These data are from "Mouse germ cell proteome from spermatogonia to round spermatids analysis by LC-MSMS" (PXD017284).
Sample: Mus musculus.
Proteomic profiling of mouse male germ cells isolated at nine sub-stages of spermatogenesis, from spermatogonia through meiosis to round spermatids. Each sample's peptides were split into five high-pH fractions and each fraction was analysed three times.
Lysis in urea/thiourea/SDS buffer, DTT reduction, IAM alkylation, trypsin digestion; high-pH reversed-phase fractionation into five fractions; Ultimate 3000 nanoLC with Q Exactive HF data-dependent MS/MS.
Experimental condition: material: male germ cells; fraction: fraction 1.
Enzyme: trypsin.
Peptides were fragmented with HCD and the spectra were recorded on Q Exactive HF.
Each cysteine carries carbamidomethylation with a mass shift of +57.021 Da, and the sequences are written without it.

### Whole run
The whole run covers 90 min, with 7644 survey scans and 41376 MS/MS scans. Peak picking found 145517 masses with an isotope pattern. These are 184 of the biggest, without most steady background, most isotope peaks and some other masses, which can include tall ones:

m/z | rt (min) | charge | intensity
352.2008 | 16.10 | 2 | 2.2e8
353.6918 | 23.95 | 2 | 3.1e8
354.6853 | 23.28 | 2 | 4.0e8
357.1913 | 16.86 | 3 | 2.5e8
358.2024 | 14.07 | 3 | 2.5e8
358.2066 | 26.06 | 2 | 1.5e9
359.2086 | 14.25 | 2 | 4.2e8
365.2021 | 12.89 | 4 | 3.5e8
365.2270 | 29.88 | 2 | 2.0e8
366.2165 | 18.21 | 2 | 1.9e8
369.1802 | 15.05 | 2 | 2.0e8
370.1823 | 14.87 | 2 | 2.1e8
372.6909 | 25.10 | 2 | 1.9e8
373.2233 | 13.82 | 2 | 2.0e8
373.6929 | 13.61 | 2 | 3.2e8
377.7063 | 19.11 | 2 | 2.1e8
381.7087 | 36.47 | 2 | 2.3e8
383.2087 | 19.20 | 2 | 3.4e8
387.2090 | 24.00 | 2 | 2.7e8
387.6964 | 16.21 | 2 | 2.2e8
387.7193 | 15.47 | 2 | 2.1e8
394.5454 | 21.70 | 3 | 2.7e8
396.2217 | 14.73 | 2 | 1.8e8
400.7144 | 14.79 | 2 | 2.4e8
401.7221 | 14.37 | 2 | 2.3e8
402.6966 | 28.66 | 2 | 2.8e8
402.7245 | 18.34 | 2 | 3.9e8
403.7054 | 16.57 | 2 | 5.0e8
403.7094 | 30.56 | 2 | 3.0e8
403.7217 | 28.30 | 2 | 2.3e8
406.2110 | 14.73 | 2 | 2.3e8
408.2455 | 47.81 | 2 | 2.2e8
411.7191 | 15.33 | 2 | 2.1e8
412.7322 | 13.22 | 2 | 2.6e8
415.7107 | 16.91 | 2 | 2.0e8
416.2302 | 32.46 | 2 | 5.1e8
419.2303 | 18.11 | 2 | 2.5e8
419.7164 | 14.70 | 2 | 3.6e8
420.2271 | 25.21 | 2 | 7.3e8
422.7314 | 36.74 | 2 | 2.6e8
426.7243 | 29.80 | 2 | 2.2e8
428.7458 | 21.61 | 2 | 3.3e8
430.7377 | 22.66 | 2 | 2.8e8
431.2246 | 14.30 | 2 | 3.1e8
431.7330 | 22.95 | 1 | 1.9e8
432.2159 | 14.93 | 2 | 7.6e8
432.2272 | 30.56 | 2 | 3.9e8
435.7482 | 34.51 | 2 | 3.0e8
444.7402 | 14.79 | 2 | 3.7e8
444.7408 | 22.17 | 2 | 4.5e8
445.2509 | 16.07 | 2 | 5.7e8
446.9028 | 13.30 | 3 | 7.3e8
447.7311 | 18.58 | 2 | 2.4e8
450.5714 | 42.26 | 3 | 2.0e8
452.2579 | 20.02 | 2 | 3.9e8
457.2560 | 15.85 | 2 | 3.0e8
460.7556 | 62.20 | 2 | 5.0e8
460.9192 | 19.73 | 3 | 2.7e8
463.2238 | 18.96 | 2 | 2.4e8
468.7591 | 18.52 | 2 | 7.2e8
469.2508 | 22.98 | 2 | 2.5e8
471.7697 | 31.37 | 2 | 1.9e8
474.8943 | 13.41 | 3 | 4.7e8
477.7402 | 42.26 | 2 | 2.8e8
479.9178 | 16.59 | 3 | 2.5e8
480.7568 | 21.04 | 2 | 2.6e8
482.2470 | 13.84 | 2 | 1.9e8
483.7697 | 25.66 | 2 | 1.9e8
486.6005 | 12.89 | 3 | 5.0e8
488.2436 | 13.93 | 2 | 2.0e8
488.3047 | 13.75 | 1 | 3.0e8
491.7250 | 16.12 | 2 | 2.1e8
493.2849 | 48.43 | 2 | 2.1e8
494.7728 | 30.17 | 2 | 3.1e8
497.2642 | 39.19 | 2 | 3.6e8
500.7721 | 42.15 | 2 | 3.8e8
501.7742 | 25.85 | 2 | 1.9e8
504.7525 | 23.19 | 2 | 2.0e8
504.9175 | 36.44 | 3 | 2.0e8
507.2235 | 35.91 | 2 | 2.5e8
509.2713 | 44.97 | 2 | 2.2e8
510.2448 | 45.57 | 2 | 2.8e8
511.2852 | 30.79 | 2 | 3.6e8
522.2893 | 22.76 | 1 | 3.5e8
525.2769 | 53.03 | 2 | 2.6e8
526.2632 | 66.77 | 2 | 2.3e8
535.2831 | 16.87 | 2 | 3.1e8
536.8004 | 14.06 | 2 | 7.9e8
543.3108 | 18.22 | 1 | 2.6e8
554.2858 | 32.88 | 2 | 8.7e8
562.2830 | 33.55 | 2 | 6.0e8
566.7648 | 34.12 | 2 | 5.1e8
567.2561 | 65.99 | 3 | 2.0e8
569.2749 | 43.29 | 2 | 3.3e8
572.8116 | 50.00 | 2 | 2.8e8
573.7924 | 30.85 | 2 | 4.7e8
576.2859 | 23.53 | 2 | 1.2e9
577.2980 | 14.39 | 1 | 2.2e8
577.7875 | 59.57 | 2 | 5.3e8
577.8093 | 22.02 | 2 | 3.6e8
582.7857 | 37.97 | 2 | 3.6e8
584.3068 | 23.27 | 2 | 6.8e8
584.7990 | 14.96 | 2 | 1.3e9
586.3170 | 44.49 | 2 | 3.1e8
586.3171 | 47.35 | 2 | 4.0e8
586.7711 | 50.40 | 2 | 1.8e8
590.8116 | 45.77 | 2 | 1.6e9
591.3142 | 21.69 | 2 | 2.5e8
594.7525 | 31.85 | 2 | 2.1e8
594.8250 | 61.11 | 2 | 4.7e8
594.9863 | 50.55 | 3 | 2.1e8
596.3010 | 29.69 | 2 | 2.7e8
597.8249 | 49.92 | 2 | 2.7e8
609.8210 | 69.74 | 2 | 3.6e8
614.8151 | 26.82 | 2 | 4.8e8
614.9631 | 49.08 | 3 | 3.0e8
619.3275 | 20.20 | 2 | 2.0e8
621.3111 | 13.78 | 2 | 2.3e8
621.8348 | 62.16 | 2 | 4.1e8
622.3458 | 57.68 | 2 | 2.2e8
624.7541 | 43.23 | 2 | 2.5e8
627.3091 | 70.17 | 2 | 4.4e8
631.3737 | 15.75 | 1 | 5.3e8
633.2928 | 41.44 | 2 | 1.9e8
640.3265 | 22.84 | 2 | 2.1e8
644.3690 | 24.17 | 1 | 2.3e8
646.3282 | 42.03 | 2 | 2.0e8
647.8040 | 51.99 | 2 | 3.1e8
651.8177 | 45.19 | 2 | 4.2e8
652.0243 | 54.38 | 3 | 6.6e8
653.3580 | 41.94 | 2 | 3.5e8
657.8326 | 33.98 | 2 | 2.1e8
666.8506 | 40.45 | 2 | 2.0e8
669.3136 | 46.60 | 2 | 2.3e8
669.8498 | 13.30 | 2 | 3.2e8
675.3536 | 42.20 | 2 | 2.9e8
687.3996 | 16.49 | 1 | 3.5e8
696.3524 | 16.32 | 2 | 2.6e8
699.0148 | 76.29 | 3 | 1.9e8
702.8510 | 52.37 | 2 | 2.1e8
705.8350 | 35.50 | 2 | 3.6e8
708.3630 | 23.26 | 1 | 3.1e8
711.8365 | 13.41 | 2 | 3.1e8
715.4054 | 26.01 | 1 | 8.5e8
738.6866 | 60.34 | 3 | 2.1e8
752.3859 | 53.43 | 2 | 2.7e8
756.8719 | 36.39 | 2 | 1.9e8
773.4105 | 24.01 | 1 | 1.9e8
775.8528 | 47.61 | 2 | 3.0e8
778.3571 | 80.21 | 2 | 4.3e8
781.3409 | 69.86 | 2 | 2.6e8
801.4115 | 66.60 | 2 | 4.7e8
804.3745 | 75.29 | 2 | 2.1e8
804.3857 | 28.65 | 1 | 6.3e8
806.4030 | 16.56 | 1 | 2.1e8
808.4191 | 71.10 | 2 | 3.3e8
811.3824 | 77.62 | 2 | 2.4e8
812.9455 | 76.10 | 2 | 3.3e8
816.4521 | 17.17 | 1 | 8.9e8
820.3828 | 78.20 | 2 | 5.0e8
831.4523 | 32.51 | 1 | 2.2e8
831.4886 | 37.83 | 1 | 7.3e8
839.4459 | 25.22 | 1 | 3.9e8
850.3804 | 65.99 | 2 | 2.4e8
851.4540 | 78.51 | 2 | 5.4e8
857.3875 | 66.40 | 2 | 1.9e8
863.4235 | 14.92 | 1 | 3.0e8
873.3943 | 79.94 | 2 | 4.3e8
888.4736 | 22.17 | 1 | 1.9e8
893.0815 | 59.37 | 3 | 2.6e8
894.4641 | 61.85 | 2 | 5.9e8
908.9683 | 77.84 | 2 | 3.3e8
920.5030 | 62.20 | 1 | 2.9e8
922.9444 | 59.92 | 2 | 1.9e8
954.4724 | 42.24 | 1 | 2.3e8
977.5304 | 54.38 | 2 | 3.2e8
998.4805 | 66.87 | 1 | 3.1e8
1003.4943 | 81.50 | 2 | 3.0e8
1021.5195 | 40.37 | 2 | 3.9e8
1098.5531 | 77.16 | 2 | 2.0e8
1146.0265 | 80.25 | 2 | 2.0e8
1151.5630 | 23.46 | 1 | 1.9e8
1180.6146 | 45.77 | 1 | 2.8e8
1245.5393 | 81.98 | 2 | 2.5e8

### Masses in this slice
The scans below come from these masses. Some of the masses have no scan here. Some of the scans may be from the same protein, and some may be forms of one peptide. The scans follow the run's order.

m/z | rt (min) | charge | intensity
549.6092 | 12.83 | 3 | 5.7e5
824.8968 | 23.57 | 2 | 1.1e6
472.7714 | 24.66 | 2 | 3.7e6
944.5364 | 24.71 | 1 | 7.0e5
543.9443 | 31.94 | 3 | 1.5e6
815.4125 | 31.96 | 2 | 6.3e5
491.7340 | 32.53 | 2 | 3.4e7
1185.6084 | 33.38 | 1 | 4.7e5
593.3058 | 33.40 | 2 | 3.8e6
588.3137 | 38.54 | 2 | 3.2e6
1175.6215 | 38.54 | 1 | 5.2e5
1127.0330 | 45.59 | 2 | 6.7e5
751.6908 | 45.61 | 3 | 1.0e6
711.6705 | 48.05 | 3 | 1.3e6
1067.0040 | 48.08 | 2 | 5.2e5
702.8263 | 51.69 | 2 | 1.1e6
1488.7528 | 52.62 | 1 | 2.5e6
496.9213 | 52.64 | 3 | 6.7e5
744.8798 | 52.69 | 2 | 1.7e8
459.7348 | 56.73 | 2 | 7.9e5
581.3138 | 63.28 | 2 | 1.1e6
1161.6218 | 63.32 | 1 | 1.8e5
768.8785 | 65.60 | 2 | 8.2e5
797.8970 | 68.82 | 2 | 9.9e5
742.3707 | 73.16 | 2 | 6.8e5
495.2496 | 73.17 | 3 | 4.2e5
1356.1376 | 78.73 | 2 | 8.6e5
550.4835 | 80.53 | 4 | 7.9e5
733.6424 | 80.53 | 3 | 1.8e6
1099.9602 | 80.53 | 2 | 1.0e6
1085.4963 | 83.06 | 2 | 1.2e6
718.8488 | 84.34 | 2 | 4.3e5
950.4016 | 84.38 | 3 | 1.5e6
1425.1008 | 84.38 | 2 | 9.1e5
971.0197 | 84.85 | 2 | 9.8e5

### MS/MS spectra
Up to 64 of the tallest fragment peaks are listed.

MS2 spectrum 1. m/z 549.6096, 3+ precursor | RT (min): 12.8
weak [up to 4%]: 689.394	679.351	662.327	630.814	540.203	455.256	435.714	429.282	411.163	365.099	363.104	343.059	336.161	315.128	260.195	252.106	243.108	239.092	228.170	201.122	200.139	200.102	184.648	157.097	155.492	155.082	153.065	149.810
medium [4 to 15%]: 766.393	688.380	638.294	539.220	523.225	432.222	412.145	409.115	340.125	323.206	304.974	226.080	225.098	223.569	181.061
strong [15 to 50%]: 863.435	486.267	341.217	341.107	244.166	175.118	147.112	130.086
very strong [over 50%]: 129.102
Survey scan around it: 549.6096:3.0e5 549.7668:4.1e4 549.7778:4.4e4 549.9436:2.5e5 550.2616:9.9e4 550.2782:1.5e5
Marked peaks: 147.112: y1 +K, 244.166: y2 +P, 341.217: y3 +P, 455.256: y4 +N, 679.351: y6 +SH, 863.435: y8 +PS, 432.222: y8^2+, 243.108: b2 +QN, 129.102: y1-18, 130.086: y1-17, 323.206: y3-18, 662.327: y6-17, 225.098: b2-18, 226.080: b2-17, 340.125: b3-18, 341.107: b3-17, 411.163: b4-18, 412.145: b4-17, 539.220: b5-18, 540.203: b5-17, 638.294: b6-18, 200.102: internal AQ, 228.170: internal VK, 315.128: internal DAQ, 523.225: internal PSSHN
Best match: QNDAQVKPSSHNPPK
Confidence: confident
From: E3 ubiquitin-protein ligase UHRF2 (Uhrf2, Q7TMI3)

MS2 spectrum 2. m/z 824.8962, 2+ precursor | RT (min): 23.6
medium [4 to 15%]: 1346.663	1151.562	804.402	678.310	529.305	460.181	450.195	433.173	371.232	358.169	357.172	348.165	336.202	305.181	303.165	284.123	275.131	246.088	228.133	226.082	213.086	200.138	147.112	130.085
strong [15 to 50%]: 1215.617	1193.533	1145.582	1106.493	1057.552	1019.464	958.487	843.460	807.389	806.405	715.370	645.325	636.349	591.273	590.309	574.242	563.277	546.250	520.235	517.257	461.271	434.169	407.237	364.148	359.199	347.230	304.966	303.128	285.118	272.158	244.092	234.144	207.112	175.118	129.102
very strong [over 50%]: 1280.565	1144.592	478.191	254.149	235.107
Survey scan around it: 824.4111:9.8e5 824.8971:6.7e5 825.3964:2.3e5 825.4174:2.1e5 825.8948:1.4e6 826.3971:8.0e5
Marked peaks: 175.118: y1 +R, 371.232: y3 +PV, 529.305: y5 +SA, 715.370: y7 +GE, 843.460: y8 +K, 958.487: y9 +D, 1057.552: y10 +V, 1144.592: y11 +S, 1215.617: y12 +A, 1346.663: y13 +M, 303.128: b3 +STN, 434.169: b4 +M, 285.118: b3-18, 275.131: a3
Best match: STNMASVDKGESAPVR
Confidence: confident
From: Histone-lysine N-methyltransferase SETDB1 (Setdb1, O88974)

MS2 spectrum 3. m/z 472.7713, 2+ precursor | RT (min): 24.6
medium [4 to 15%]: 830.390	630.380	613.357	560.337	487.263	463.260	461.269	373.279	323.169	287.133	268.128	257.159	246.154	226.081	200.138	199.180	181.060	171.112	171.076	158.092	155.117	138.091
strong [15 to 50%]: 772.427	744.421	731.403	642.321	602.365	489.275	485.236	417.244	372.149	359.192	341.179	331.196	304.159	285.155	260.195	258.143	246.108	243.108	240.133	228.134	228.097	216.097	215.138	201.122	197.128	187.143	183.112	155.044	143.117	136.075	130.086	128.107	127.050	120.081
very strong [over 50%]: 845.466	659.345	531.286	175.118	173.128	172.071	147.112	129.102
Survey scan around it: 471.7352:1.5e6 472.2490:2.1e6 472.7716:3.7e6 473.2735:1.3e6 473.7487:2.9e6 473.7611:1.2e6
Marked peaks: 147.112: y1 +K, 260.195: y2 +L, 373.279: y3 +L, 630.380: y5 +QE, 744.421: y6 +N, 845.466: y7 +T, 201.122: b2 +VT, 129.102: y1-18, 130.086: y1-17, 613.357: y5-17, 183.112: b2-18, 173.128: a2, 372.149: internal NQE, 485.236: internal NQEL
Best match: VTNQELLK
Confidence: confident
From: Transmembrane protein 214 (Tmem214, Q8BM55)
Probably co-isolated: GNLQNLER, 2+, precursor 472.25. Ions: 172.071: b2, 175.118: y1, 285.155: b3, 304.159: y2, 417.244: y3, 531.286: y4, 659.345: y5, 772.427: y6

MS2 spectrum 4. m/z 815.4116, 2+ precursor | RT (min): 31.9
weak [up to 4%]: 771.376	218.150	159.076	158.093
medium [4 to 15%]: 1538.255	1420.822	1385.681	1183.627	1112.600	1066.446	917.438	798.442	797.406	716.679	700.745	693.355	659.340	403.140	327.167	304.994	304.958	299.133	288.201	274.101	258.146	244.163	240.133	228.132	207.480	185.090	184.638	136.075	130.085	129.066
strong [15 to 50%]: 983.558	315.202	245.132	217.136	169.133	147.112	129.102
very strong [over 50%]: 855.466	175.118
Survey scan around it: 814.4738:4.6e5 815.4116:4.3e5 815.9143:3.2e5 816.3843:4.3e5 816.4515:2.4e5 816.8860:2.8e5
Marked peaks: 175.118: y1 +R, 659.340: y5, 855.466: y7 +PV, 983.558: y8 +K, 1112.600: y9 +E, 1183.627: y10 +A, 1385.681: y12 +SD, 693.355: y12^2+, 245.132: b2 +LM, 158.093: y1-17, 217.136: a2, 228.132: internal LN, 240.133: internal EK-18, 258.146: internal EK, 274.101: internal SDA
Best match: LMSDAEKPVLNQER
Confidence: confident
From: Nesprin-2 (Syne2, Q6ZWQ0)

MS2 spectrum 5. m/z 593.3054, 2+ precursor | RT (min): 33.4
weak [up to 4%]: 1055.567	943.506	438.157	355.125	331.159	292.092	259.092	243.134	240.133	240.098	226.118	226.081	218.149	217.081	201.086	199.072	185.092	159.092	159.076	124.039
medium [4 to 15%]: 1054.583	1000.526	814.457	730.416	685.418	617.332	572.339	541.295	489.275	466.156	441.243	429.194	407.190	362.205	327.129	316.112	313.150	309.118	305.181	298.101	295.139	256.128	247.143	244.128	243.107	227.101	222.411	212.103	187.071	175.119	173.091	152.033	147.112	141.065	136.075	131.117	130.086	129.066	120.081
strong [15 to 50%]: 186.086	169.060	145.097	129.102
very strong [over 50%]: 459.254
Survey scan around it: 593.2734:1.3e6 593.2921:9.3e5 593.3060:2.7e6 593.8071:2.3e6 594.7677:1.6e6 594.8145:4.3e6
Marked peaks: 147.112: y1 +K, 305.181: y3 +GT, 362.205: y4 +G, 459.254: y5 +P, 572.339: y6 +I, 685.418: y7 +L, 814.457: y8 +E, 943.506: y9 +E, 1000.526: y10 +G, 186.086: b2 +GQ, 243.107: b3 +G, 129.102: y1-18, 130.086: y1-17, 441.243: y5-18, 169.060: b2-17, 226.081: b3-17, 355.125: b4-17, 141.065: internal GT-18, 159.076: internal GT, 187.071: internal GE, 212.103: internal PGG, 243.134: internal EL, 259.092: internal EE, 298.101: internal GEE-18, 313.150: internal PGGT, 316.112: internal GEE, 429.194: internal GEEL
Best match: GQGEELIPGGTK
Confidence: confident
From: Reproductive homeobox 8 (Rhox8, Q6VSS7)

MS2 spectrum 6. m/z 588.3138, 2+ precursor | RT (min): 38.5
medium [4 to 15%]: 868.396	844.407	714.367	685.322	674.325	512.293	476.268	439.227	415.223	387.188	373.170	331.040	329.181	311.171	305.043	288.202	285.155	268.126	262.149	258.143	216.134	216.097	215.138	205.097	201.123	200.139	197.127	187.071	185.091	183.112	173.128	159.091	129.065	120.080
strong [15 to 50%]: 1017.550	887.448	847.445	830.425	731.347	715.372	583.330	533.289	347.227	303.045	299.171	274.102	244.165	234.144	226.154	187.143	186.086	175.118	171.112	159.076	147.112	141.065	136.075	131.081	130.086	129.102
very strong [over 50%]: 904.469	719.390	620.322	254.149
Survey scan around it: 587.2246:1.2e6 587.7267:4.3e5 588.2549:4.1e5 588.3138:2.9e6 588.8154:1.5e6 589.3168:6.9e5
Marked peaks: 147.112: y1 +K, 234.144: y2 +S, 347.227: y3 +L, 476.268: y4 +E, 533.289: y5 +G, 620.322: y6 +S, 719.390: y7 +V, 847.445: y8 +Q, 904.469: y9 +G, 1017.550: y10 +L, 159.076: b2 +GT, 329.181: b4 +LG, 129.102: y1-18, 130.086: y1-17, 216.134: y2-18, 830.425: y8-17, 415.223: y8-18^2+, 887.448: y9-17, 141.065: b2-18, 254.149: b3-18, 311.171: b4-18, 439.227: b5-18, 131.081: a2, 244.165: a3, 171.112: internal LG, 173.128: internal LS-28, 183.112: internal LS-18, 186.086: internal GQ, 187.071: internal GE, 187.143: internal TL-28, 197.127: internal TL-18, 201.123: internal LS, 215.138: internal TL, 274.102: internal SGE, 285.155: internal GQV, 299.171: internal LGQ, 373.170: internal VSGE, 387.188: internal SGEL
Best match: GTLGQVSGELSK
Confidence: confident
From: Histone-lysine N-methyltransferase SETDB1 (Setdb1, O88974)

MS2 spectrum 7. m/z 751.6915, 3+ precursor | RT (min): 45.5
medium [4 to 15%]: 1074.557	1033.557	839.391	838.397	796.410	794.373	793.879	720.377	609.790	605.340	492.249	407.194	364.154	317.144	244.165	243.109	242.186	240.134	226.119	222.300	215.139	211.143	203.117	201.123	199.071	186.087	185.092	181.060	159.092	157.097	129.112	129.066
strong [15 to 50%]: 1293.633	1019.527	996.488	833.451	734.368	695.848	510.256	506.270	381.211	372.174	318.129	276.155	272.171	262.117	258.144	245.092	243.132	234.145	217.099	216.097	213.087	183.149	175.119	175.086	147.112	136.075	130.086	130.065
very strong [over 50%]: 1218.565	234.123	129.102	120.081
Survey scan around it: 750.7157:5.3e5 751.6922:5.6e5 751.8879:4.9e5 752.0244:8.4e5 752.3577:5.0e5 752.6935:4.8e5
Marked peaks: 147.112: y1 +K, 276.155: y2 +E, 407.194: y3 +M, 1218.565: y10, 609.790: y10^2+, 996.488: y17^2+, 262.117: b2 +NF, 129.102: y1-18, 130.086: y1-17, 258.144: y2-18, 245.092: b2-17, 234.123: a2, 317.144: internal SQT, 318.129: internal TSE, 120.081: Imm-F
Best match: NFSQTSELKPQQEESIMEK
Confidence: probable
From: Nesprin-2 (Syne2, Q6ZWQ0)

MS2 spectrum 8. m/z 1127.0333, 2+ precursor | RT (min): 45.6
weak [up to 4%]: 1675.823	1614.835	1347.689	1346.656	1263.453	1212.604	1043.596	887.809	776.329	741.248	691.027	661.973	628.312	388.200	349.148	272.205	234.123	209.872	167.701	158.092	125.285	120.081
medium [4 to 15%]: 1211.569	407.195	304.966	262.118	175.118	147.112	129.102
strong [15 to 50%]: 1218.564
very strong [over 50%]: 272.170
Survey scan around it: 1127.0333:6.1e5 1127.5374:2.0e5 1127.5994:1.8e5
The same neutral mass as scan 7, at another charge and at about the same time. Shared peaks include that scan's b2, y1, y3 and y10.
Marked peaks: 147.112: y1 +K, 407.195: y3 +ME, 1218.564: y10, 1346.656: y11 +K, 1675.823: y14 +SEL, 262.118: b2 +NF, 349.148: b3 +S, 129.102: y1-18, 234.123: a2, 120.081: Imm-F
Best match: NFSQTSELKPQQEESIMEK
Confidence: probable
From: Nesprin-2 (Syne2, Q6ZWQ0)

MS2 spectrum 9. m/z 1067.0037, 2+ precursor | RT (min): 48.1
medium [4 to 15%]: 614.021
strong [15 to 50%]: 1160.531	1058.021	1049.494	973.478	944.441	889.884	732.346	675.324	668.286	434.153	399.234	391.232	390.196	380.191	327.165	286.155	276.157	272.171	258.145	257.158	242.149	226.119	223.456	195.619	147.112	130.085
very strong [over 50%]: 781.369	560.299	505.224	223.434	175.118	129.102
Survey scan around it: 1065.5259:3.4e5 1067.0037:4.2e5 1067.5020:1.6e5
Marked peaks: 147.112: y1 +K, 276.157: y2 +E, 390.196: y3 +N, 560.299: y5 +GL, 675.324: y6 +N[+0.9840], 732.346: y7 +G, 973.478: y9 +LQ, 781.369: b8, 944.441: b9 +Y, 1160.531: b11 +SE, 129.102: y1-18, 130.085: y1-17, 258.145: y2-18, 226.119: b3-18, 327.165: b4-18, 242.149: internal LQ
Best match: ATATALDHYSELQGN[+0.9840]GLNEK
Confidence: probable
From: Nesprin-2 (Syne2, Q6ZWQ0)

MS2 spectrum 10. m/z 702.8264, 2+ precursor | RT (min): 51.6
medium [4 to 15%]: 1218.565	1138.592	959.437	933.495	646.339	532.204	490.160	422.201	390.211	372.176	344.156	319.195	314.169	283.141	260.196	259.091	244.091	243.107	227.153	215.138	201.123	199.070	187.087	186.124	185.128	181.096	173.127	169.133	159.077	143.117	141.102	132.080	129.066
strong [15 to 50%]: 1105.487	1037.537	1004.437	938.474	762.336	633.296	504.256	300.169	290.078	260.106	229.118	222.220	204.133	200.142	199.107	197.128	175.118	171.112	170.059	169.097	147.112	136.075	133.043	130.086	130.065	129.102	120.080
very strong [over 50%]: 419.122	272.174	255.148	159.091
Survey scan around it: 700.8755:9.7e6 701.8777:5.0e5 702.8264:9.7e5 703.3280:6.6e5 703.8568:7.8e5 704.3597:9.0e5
Marked peaks: 147.112: y1 +K, 204.133: y2 +G, 390.211: y3 +W, 504.256: y4 +N, 633.296: y5 +E, 762.336: y6 +E, 1004.437: y8 +NQ, 1105.487: y9 +T, 1218.565: y10 +L, 300.169: b2 +WL, 129.102: y1-18, 130.086: y1-17, 186.124: y2-18, 272.174: a2, 344.156: internal TNQ, 159.091: Imm-W
Best match: WLTNQEENWGK
Confidence: confident
From: Nesprin-2 (Syne2, Q6ZWQ0)

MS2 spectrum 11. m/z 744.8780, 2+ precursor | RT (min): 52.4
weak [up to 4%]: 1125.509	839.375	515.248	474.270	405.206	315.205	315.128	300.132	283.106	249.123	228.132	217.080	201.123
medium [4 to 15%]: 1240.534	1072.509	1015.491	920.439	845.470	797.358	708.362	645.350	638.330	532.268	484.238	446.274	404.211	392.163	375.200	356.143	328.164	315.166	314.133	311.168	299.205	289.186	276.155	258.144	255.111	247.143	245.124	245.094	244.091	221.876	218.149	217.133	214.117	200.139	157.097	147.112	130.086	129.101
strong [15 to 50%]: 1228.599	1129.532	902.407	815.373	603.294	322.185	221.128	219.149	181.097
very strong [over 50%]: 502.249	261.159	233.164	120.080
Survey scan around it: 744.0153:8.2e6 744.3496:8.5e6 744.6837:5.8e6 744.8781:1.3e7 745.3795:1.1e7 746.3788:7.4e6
Marked peaks: 147.112: y1 +K, 276.155: y2 +E, 502.249: y4 +PE, 603.294: y5 +T, 815.373: y7 +PD, 902.407: y8 +S, 1015.491: y9 +L, 1072.509: y10 +G, 1129.532: y11 +G, 1228.599: y12 +V, 261.159: b2 +IF, 474.270: b5 +VGG, 129.101: y1-18, 130.086: y1-17, 258.144: y2-18, 484.238: y4-18, 797.358: y7-18, 233.164: a2, 446.274: a5, 157.097: internal VG, 201.123: internal LS, 214.117: internal VGG, 217.080: internal DT, 219.149: internal FV-28, 228.132: internal GGL, 247.143: internal FV, 314.133: internal PDT, 315.166: internal GGLS, 356.143: internal PEE, 120.080: Imm-F
Best match: IFVGGLSPDTPEEK
Confidence: confident
From: Heterogeneous nuclear ribonucleoprotein D0 (Hnrnpd, Q60668)

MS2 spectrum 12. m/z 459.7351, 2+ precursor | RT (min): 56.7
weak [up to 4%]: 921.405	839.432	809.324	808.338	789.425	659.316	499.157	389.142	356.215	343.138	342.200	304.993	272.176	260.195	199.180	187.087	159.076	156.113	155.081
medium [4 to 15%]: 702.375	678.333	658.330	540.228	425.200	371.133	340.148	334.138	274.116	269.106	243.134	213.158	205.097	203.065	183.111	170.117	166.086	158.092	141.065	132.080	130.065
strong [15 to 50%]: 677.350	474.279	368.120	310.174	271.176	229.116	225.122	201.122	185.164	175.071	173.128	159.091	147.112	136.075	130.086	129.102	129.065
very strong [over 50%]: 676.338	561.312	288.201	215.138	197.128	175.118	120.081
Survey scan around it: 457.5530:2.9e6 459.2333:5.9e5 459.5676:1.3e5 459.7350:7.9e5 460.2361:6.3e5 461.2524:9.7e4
Marked peaks: 175.118: y1 +R, 288.201: y2 +L, 474.279: y3 +W, 561.312: y4 +S, 676.338: y5 +D, 789.425: y6 +L, 243.134: b2 +EL, 158.092: y1-17, 271.176: y2-17, 658.330: y5-18, 659.316: y5-17, 225.122: b2-18, 340.148: b3-18, 215.138: a2, 175.071: internal DS-28, 201.122: internal LD-28, 203.065: internal DS, 229.116: internal LD, 274.116: internal SW, 371.133: internal DSW-18, 389.142: internal DSW, 159.091: Imm-W
Best match: ELDSWLR
Confidence: confident
From: Nesprin-2 (Syne2, Q6ZWQ0)

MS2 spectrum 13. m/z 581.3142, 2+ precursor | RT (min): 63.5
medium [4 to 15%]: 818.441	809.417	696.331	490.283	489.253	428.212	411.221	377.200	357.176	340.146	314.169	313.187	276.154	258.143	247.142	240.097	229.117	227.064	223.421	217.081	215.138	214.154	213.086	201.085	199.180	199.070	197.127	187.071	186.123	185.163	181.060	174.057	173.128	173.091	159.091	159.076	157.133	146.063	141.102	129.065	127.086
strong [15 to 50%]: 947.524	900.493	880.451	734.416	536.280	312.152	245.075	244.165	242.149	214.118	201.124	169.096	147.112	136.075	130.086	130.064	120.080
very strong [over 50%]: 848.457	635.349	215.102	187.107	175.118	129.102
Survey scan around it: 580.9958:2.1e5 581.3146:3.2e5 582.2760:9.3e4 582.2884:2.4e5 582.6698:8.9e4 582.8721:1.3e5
Marked peaks: 175.118: y1 +R, 536.280: y4 +FVD, 635.349: y5 +V, 734.416: y6 +V, 848.457: y7 +N, 947.524: y8 +V, 215.102: b2 +DV, 314.169: b3 +V, 428.212: b4 +N, 187.107: a2, 313.187: internal VVN, 120.080: Imm-F
Best match: DVVNVVFVDR
Confidence: confident
From: Ferredoxin-2, mitochondrial (Fdx2, Q9CPW2)

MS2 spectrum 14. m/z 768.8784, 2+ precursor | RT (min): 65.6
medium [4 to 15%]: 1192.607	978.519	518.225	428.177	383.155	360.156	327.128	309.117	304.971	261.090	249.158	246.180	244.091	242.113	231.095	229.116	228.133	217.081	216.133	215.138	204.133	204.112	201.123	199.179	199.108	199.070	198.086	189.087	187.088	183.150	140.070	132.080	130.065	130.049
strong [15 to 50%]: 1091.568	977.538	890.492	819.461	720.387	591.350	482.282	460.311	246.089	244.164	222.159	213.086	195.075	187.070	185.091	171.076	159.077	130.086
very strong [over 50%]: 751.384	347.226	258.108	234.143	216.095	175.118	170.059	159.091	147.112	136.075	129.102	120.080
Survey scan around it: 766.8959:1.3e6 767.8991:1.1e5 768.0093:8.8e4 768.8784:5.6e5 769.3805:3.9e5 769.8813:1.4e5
Marked peaks: 147.112: y1 +K, 234.143: y2 +S, 347.226: y3 +L, 460.311: y4 +I, 591.350: y5 +M, 720.387: y6 +E, 819.461: y7 +V, 890.492: y8 +A, 977.538: y9 +S, 1091.568: y10 +N, 1192.607: y11 +T, 231.095: b2 +ET, 129.102: y1-18, 130.086: y1-17, 216.133: y2-18, 213.086: b2-18, 327.128: b3-18, 428.177: b4-18, 360.156: internal VEM
Best match: ETNTNSAVEMILSK
Confidence: confident
From: Nesprin-2 (Syne2, Q6ZWQ0)

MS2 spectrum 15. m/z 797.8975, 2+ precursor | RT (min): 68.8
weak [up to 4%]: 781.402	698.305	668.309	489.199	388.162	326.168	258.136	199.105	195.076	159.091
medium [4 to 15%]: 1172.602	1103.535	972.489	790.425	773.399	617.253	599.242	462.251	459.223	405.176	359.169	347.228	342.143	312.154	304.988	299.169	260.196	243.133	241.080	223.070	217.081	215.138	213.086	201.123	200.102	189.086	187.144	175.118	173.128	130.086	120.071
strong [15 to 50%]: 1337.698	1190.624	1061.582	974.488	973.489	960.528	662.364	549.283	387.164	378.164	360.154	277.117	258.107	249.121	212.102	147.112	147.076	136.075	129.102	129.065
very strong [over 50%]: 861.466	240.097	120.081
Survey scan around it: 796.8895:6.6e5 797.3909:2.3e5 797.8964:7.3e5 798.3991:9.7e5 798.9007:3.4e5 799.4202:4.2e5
Marked peaks: 147.112: y1 +K, 260.196: y2 +L, 347.228: y3 +S, 462.251: y4 +D, 549.283: y5 +S, 662.364: y6 +L, 790.425: y7 +Q, 861.466: y8 +A, 960.528: y9 +V, 1061.582: y10 +T, 1190.624: y11 +E, 1337.698: y12 +F, 258.107: b2 +EQ, 405.176: b3 +F, 129.102: y1-18, 130.086: y1-17, 773.399: y7-17, 1172.602: y11-18, 240.097: b2-18, 241.080: b2-17, 387.164: b3-18, 617.253: b5-18, 173.128: internal TV-28, 200.102: internal AQ, 201.123: internal TV, 249.121: internal FE-28, 277.117: internal FE, 299.169: internal VAQ, 360.154: internal FET-18, 378.164: internal FET, 120.081: Imm-F
Best match: EQFETVAQLSDSLK
Confidence: confident
From: Nesprin-2 (Syne2, Q6ZWQ0)

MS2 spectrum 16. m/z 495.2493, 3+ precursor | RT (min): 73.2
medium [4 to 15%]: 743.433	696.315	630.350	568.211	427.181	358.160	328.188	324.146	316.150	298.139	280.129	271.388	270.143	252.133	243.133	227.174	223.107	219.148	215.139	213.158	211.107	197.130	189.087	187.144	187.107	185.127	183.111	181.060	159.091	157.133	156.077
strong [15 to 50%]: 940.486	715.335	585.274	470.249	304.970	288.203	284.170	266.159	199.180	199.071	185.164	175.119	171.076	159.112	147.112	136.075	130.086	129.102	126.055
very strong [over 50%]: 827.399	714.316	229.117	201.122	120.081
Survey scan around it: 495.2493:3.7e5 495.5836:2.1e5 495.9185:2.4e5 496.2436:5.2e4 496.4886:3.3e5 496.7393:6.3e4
Marked peaks: 147.112: y1 +K, 284.170: y2 +H, 470.249: y3 +W, 585.274: y4 +D, 714.316: y5 +E, 827.399: y6 +L, 940.486: y7 +L, 316.150: b3 +ESV, 129.102: y1-18, 130.086: y1-17, 266.159: y2-18, 199.071: b2-18, 298.139: b3-18, 427.181: b4-18, 189.087: a2, 328.188: internal VEV, 358.160: internal LED, 568.211: internal EDWH, 159.091: Imm-W
Best match: ESVEVLLEDWHK
Confidence: confident
From: Nesprin-2 (Syne2, Q6ZWQ0)

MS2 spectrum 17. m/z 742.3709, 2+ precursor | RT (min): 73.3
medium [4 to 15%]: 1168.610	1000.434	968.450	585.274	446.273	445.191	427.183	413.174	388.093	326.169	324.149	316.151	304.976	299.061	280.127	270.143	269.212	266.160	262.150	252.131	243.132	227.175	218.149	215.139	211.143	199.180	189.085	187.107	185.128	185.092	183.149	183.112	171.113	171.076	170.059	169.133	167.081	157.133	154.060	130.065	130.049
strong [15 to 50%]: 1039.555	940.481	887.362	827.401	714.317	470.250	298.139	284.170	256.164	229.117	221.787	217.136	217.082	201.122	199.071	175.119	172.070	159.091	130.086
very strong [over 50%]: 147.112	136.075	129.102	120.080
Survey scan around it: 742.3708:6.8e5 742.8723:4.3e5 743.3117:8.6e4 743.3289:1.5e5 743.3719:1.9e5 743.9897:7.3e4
Same neutral mass as scan 16, in a different charge state and at about the same time. Recurring here: scan 16's b3, y1, y2, y3, y4, y5, y6 and y7.
Marked peaks: 147.112: y1 +K, 284.170: y2 +H, 470.250: y3 +W, 585.274: y4 +D, 714.317: y5 +E, 827.401: y6 +L, 940.481: y7 +L, 1039.555: y8 +V, 217.082: b2 +ES, 316.151: b3 +V, 445.191: b4 +E, 129.102: y1-18, 130.086: y1-17, 266.160: y2-18, 199.071: b2-18, 298.139: b3-18, 427.183: b4-18, 189.085: a2, 159.091: Imm-W
Best match: ESVEVLLEDWHK
Confidence: confident
From: Nesprin-2 (Syne2, Q6ZWQ0)

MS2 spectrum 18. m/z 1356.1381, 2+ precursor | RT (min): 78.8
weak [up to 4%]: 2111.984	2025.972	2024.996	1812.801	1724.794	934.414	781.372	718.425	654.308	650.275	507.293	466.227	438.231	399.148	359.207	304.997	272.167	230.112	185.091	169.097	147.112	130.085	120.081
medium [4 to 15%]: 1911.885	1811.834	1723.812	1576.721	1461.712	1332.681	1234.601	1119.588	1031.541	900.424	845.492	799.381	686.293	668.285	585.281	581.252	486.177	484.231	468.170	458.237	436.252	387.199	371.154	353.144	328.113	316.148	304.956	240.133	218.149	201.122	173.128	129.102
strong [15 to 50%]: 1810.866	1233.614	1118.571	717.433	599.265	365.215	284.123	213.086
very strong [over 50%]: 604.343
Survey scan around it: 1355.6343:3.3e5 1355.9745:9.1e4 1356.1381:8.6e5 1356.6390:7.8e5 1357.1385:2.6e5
Marked peaks: 147.112: y1 +K, 218.149: y2 +A, 365.215: y3 +F, 436.252: y4 +A, 507.293: y5 +A, 604.343: y6 +P, 717.433: y7 +L, 845.492: y8 +Q, 1031.541: y10 +GE, 1118.571: y11 +S, 1233.614: y12 +D, 1332.681: y13 +V, 1461.712: y14 +E, 1576.721: y15 +D, 1723.812: y16 +F, 1810.866: y17 +S, 1911.885: y18 +T, 2024.996: y19 +L, 2111.984: y20 +S, 201.122: b2 +SL, 316.148: b3 +D, 599.265: b6 +PDA, 686.293: b7 +S, 799.381: b8 +L, 900.424: b9 +T, 129.102: y1-18, 130.085: y1-17, 581.252: b6-18, 668.285: b7-18, 781.372: b8-18, 173.128: a2, 169.097: internal PA, 185.091: internal DP-28, 213.086: internal DP, 240.133: internal PAA, 284.123: internal PDA, 328.113: internal DPD, 371.154: internal PDAS, 387.199: internal PAAF, 399.148: internal DPDA, 458.237: internal PAAFA, 585.281: internal PDASLT, 120.081: Imm-F
Best match: SLDPDASLTSFDEVDSGEQLPAAFAK isolated at M+1
Confidence: confident
From: Nesprin-2 (Syne2, Q6ZWQ0)

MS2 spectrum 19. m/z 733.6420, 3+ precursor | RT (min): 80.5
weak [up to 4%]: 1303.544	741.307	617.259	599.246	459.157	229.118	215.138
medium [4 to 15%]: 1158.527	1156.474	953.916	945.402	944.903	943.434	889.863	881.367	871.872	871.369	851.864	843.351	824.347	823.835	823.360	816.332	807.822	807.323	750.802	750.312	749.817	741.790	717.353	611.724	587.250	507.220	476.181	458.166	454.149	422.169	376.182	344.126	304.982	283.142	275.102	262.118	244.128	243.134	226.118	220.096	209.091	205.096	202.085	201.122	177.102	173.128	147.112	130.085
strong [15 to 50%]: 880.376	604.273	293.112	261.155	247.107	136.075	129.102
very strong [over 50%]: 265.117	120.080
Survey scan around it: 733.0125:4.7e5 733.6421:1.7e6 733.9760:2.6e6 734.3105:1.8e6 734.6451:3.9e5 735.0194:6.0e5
Marked peaks: 147.112: y1 +K, 261.155: y2 +N, 376.182: y3 +D, 507.220: y4 +M, 604.273: y5 +P, 717.353: y6 +L, 749.817: y13^2+, 823.360: y14^2+ +F, 851.864: y15^2+ +G, 880.376: y16^2+ +G, 953.916: y17^2+ +F, 293.112: b2 +EY, 129.102: y1-18, 130.085: y1-17, 244.128: y2-17, 587.250: y5-17, 741.307: y13-17^2+, 843.351: y15-17^2+, 871.369: y16-18^2+, 944.903: y17-18^2+, 945.402: y17-17^2+, 275.102: b2-18, 422.169: b3-18, 265.117: a2, 173.128: internal SI-28, 177.102: internal FG-28, 201.122: internal SI, 205.096: internal FG, 215.138: internal IE-28, 229.118: internal EV, 243.134: internal IE, 262.118: internal FGG, 344.126: internal PMD, 458.166: internal PMDN, 120.080: Imm-F, 136.075: Imm-Y, 750.312: y13^2+ iso1, 871.872: y16-18^2+ iso1
Best match: EYFGGFGEVESIELPMDNK + a calcium ion in place of two protons (+37.947 Da) (site open)
Confidence: probable
From: Heterogeneous nuclear ribonucleoprotein D0 (Hnrnpd, Q60668)

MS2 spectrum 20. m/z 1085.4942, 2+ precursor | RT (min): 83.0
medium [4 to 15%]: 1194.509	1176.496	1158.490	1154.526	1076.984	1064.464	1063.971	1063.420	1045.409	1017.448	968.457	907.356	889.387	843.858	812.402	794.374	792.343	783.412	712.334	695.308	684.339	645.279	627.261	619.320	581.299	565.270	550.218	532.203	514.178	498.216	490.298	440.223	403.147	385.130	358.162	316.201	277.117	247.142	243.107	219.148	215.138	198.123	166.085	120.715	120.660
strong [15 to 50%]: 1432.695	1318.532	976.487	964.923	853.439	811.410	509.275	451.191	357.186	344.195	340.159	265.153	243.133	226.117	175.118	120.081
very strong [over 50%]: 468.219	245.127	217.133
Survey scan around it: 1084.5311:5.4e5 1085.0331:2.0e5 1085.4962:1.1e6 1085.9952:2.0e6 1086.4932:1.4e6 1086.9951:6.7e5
Marked peaks: 166.085: y1 +F, 265.153: y2 +V, 509.275: y4 +PF, 976.487: y8, 243.133: b2 +LE, 358.162: b3 +D, 645.279: b6 +GTE, 792.343: b7 +F, 907.356: b8 +D, 1194.509: b11 +SSL, 247.142: y2-18, 498.216: b5-18, 627.261: b6-18, 1063.420: b10-18, 1176.496: b11-18, 215.138: a2, 1076.984: prec-17^2+, 340.159: internal PQN, 344.195: internal PFV, 403.147: internal EDGT, 468.219: internal PQNQ, 565.270: internal PQNQP, 120.081: Imm-F
Best match: LEDGTEFDSSLPQNQPFVF
Confidence: confident
From: Peptidyl-prolyl cis-trans isomerase FKBP2 (Fkbp2, P45878)

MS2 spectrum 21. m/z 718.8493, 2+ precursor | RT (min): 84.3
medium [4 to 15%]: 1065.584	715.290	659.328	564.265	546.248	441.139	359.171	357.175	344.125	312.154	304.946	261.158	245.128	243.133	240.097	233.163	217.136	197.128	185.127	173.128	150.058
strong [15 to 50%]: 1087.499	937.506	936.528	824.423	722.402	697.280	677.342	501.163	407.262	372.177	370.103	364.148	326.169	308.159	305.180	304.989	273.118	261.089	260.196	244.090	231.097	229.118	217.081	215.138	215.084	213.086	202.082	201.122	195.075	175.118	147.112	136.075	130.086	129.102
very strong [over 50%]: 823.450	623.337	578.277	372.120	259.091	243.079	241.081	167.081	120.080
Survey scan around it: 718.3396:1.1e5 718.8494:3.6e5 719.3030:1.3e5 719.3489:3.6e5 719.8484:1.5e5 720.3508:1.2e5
Marked peaks: 147.112: y1 +K, 260.196: y2 +L, 407.262: y3 +F, 623.337: y5 +SE, 722.402: y6 +V, 823.450: y7 +T, 936.528: y8 +L, 1065.584: y9 +E, 243.079: b2 +[-17.0265]-QM, 372.120: b3 +E, 501.163: b4 +E, 715.290: b6 +LT, 129.102: y1-18, 130.086: y1-17, 697.280: b6-18, 215.084: a2, 344.125: a3, 173.128: internal TV-28, 197.128: internal LT-18, 201.122: internal TV, 215.138: internal LT, 217.081: internal SE, 231.097: internal EE-28, 233.163: internal FL-28, 241.081: internal EE-18, 243.133: internal EL, 259.091: internal EE, 261.089: internal ME, 261.158: internal FL, 364.148: internal SEF, 372.177: internal EEL, 120.080: Imm-F
Best match: [-17.0265]-QMEELTVSEFLK
Confidence: confident
From: Baculoviral IAP repeat-containing protein 5 (Birc5, O70201)

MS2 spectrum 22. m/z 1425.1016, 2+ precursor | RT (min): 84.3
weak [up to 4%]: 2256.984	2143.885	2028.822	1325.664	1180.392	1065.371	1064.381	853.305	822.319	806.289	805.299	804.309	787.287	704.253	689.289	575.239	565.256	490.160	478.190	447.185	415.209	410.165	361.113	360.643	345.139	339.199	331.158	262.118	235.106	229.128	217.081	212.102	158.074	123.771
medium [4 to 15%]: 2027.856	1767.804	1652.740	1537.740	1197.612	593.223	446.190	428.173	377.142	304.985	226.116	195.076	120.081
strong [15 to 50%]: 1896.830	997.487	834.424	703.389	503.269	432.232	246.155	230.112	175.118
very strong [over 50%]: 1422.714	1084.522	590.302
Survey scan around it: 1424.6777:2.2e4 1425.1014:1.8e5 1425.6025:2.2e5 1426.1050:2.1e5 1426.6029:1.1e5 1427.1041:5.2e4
Marked peaks: 175.118: y1 +R, 246.155: y2 +A, 432.232: y3 +W, 503.269: y4 +A, 590.302: y5 +S, 703.389: y6 +I, 834.424: y7 +M, 997.487: y8 +Y, 1084.522: y9 +S, 1197.612: y10 +I, 1325.664: y11 +Q, 1422.714: y12 +P, 1537.740: y13 +D, 1767.804: y15 +DD, 1896.830: y16 +E, 2027.856: y17 +M, 230.112: b2 +TQ, 331.158: b3 +T, 446.190: b4 +D, 822.319: b7 +FND, 229.128: y2-17, 415.209: y3-17, 212.102: b2-18, 428.173: b4-18, 575.239: b5-18, 689.289: b6-18, 804.309: b7-18, 805.299: b7-17, 1064.381: b9-18, 1065.371: b9-17, 1180.392: b10-17, 217.081: internal TD, 226.116: internal PQ, 262.118: internal FN, 339.199: internal PQI, 345.139: internal QTD, 361.113: internal NDM, 377.142: internal DFN, 478.190: internal TDFN, 490.160: internal NDME, 120.081: Imm-F
Best match: TQTDFNDMEDDDPQISYMISAWAR
Confidence: confident
From: Importin-5 (Ipo5, Q8BKC5)

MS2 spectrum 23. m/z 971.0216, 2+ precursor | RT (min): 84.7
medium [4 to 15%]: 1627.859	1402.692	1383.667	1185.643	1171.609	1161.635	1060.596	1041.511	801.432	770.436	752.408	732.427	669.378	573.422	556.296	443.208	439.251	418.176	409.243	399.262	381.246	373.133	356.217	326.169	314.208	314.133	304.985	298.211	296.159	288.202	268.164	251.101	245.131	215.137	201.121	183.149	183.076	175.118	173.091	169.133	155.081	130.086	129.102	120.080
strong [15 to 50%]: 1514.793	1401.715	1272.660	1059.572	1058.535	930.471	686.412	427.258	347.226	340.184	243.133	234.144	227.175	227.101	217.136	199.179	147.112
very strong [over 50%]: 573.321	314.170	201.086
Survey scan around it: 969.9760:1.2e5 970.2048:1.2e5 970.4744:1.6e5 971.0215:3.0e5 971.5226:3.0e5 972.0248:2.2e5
Marked peaks: 147.112: y1 +K, 234.144: y2 +S, 347.226: y3 +I, 573.321: y5 +PE, 686.412: y6 +L, 801.432: y7 +D, 930.471: y8 +E, 1058.535: y9 +Q, 1171.609: y10 +L, 1272.660: y11 +T, 1401.715: y12 +E, 1514.793: y13 +L, 1627.859: y14 +I, 201.086: b2 +EA, 314.170: b3 +I, 427.258: b4 +I, 669.378: b6 +LE, 770.436: b7 +T, 129.102: y1-18, 130.086: y1-17, 556.296: y5-17, 1041.511: y9-17, 183.076: b2-18, 296.159: b3-18, 409.243: b4-18, 752.408: b7-18, 173.091: a2, 399.262: a4, 199.179: internal II-28, 201.121: internal IS, 215.137: internal TL, 227.101: internal PE, 227.175: internal II, 243.133: internal LE, 298.211: internal AII, 326.169: internal DLP, 340.184: internal LPE, 356.217: internal ILE, 373.133: internal QED
Best match: EAIILETLQEDLPEISK
Confidence: confident
From: Nesprin-2 (Syne2, Q6ZWQ0)

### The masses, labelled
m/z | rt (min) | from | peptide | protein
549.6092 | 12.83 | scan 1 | QNDAQVKPSSHNPPK | Uhrf2
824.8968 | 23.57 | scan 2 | STNMASVDKGESAPVR | Setdb1
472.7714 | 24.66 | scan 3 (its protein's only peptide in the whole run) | VTNQELLK | Tmem214 (rests on one peptide)
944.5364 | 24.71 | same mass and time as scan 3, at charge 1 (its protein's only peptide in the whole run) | VTNQELLK | Tmem214 (rests on one peptide)
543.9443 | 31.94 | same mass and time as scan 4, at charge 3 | LMSDAEKPVLNQER | Syne2
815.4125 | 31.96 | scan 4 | LMSDAEKPVLNQER | Syne2
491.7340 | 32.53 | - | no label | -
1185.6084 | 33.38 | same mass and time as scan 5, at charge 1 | GQGEELIPGGTK | Rhox8
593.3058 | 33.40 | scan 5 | GQGEELIPGGTK | Rhox8
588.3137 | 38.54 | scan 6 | GTLGQVSGELSK | Setdb1
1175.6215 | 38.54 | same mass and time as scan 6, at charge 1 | GTLGQVSGELSK | Setdb1
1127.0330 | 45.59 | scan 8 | NFSQTSELKPQQEESIMEK | Syne2
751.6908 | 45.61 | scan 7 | NFSQTSELKPQQEESIMEK | Syne2
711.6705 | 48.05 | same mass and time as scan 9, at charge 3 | ATATALDHYSELQGN[+0.9840]GLNEK | Syne2
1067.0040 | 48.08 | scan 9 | ATATALDHYSELQGN[+0.9840]GLNEK | Syne2
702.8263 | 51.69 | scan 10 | WLTNQEENWGK | Syne2
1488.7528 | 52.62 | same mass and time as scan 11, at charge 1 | IFVGGLSPDTPEEK | Hnrnpd
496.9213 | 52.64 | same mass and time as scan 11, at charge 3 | IFVGGLSPDTPEEK | Hnrnpd
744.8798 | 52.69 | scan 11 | IFVGGLSPDTPEEK | Hnrnpd
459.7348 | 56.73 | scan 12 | ELDSWLR | Syne2
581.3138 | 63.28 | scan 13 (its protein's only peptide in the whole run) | DVVNVVFVDR | Fdx2 (rests on one peptide)
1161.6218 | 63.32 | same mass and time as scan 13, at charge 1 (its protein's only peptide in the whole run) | DVVNVVFVDR | Fdx2 (rests on one peptide)
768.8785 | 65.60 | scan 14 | ETNTNSAVEMILSK | Syne2
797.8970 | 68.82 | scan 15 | EQFETVAQLSDSLK | Syne2
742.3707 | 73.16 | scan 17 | ESVEVLLEDWHK | Syne2
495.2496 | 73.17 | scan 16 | ESVEVLLEDWHK | Syne2
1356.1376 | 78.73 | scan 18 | SLDPDASLTSFDEVDSGEQLPAAFAK isolated at M+1 | Syne2
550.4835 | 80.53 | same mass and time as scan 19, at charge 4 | EYFGGFGEVESIELPMDNK, carrying a calcium ion in place of two protons (+37.947 Da) at an undetermined site | Hnrnpd
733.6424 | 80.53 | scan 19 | EYFGGFGEVESIELPMDNK with a calcium ion in place of two protons (+37.947 Da) (unlocalised) | Hnrnpd
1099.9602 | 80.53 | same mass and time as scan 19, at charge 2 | EYFGGFGEVESIELPMDNK plus a calcium ion in place of two protons (+37.947 Da), site not determined | Hnrnpd
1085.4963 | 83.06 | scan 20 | LEDGTEFDSSLPQNQPFVF | Fkbp2
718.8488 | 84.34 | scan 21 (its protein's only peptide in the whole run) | [-17.0265]-QMEELTVSEFLK | Birc5 (rests on one peptide)
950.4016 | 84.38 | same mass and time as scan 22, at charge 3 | TQTDFNDMEDDDPQISYMISAWAR | Ipo5
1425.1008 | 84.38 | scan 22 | TQTDFNDMEDDDPQISYMISAWAR | Ipo5
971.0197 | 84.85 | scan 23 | EAIILETLQEDLPEISK | Syne2

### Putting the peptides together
- Scans 2 and 6: 2 peptides of Histone-lysine N-methyltransferase SETDB1 (Setdb1, O88974). These scans cover residues 183-194 and 1195-1210 of its 1307 residues.
- Scans 4, 7, 8, 9, 10, 12, 14, 15, 16, 17, 18 and 23: 10 peptides of Nesprin-2 (Syne2, Q6ZWQ0). These scans cover residues 515-526, 1084-1102, 1182-1195, 1902-1908, 1948-1958, 1978-1991, 2394-2407, 3472-3488, 5565-5584 and 6755-6780 of its 6874 residues.
- Scans 11 and 19: 2 peptides of Heterogeneous nuclear ribonucleoprotein D0 (Hnrnpd, Q60668). These scans cover residues 184-197 and 200-218 of its 355 residues.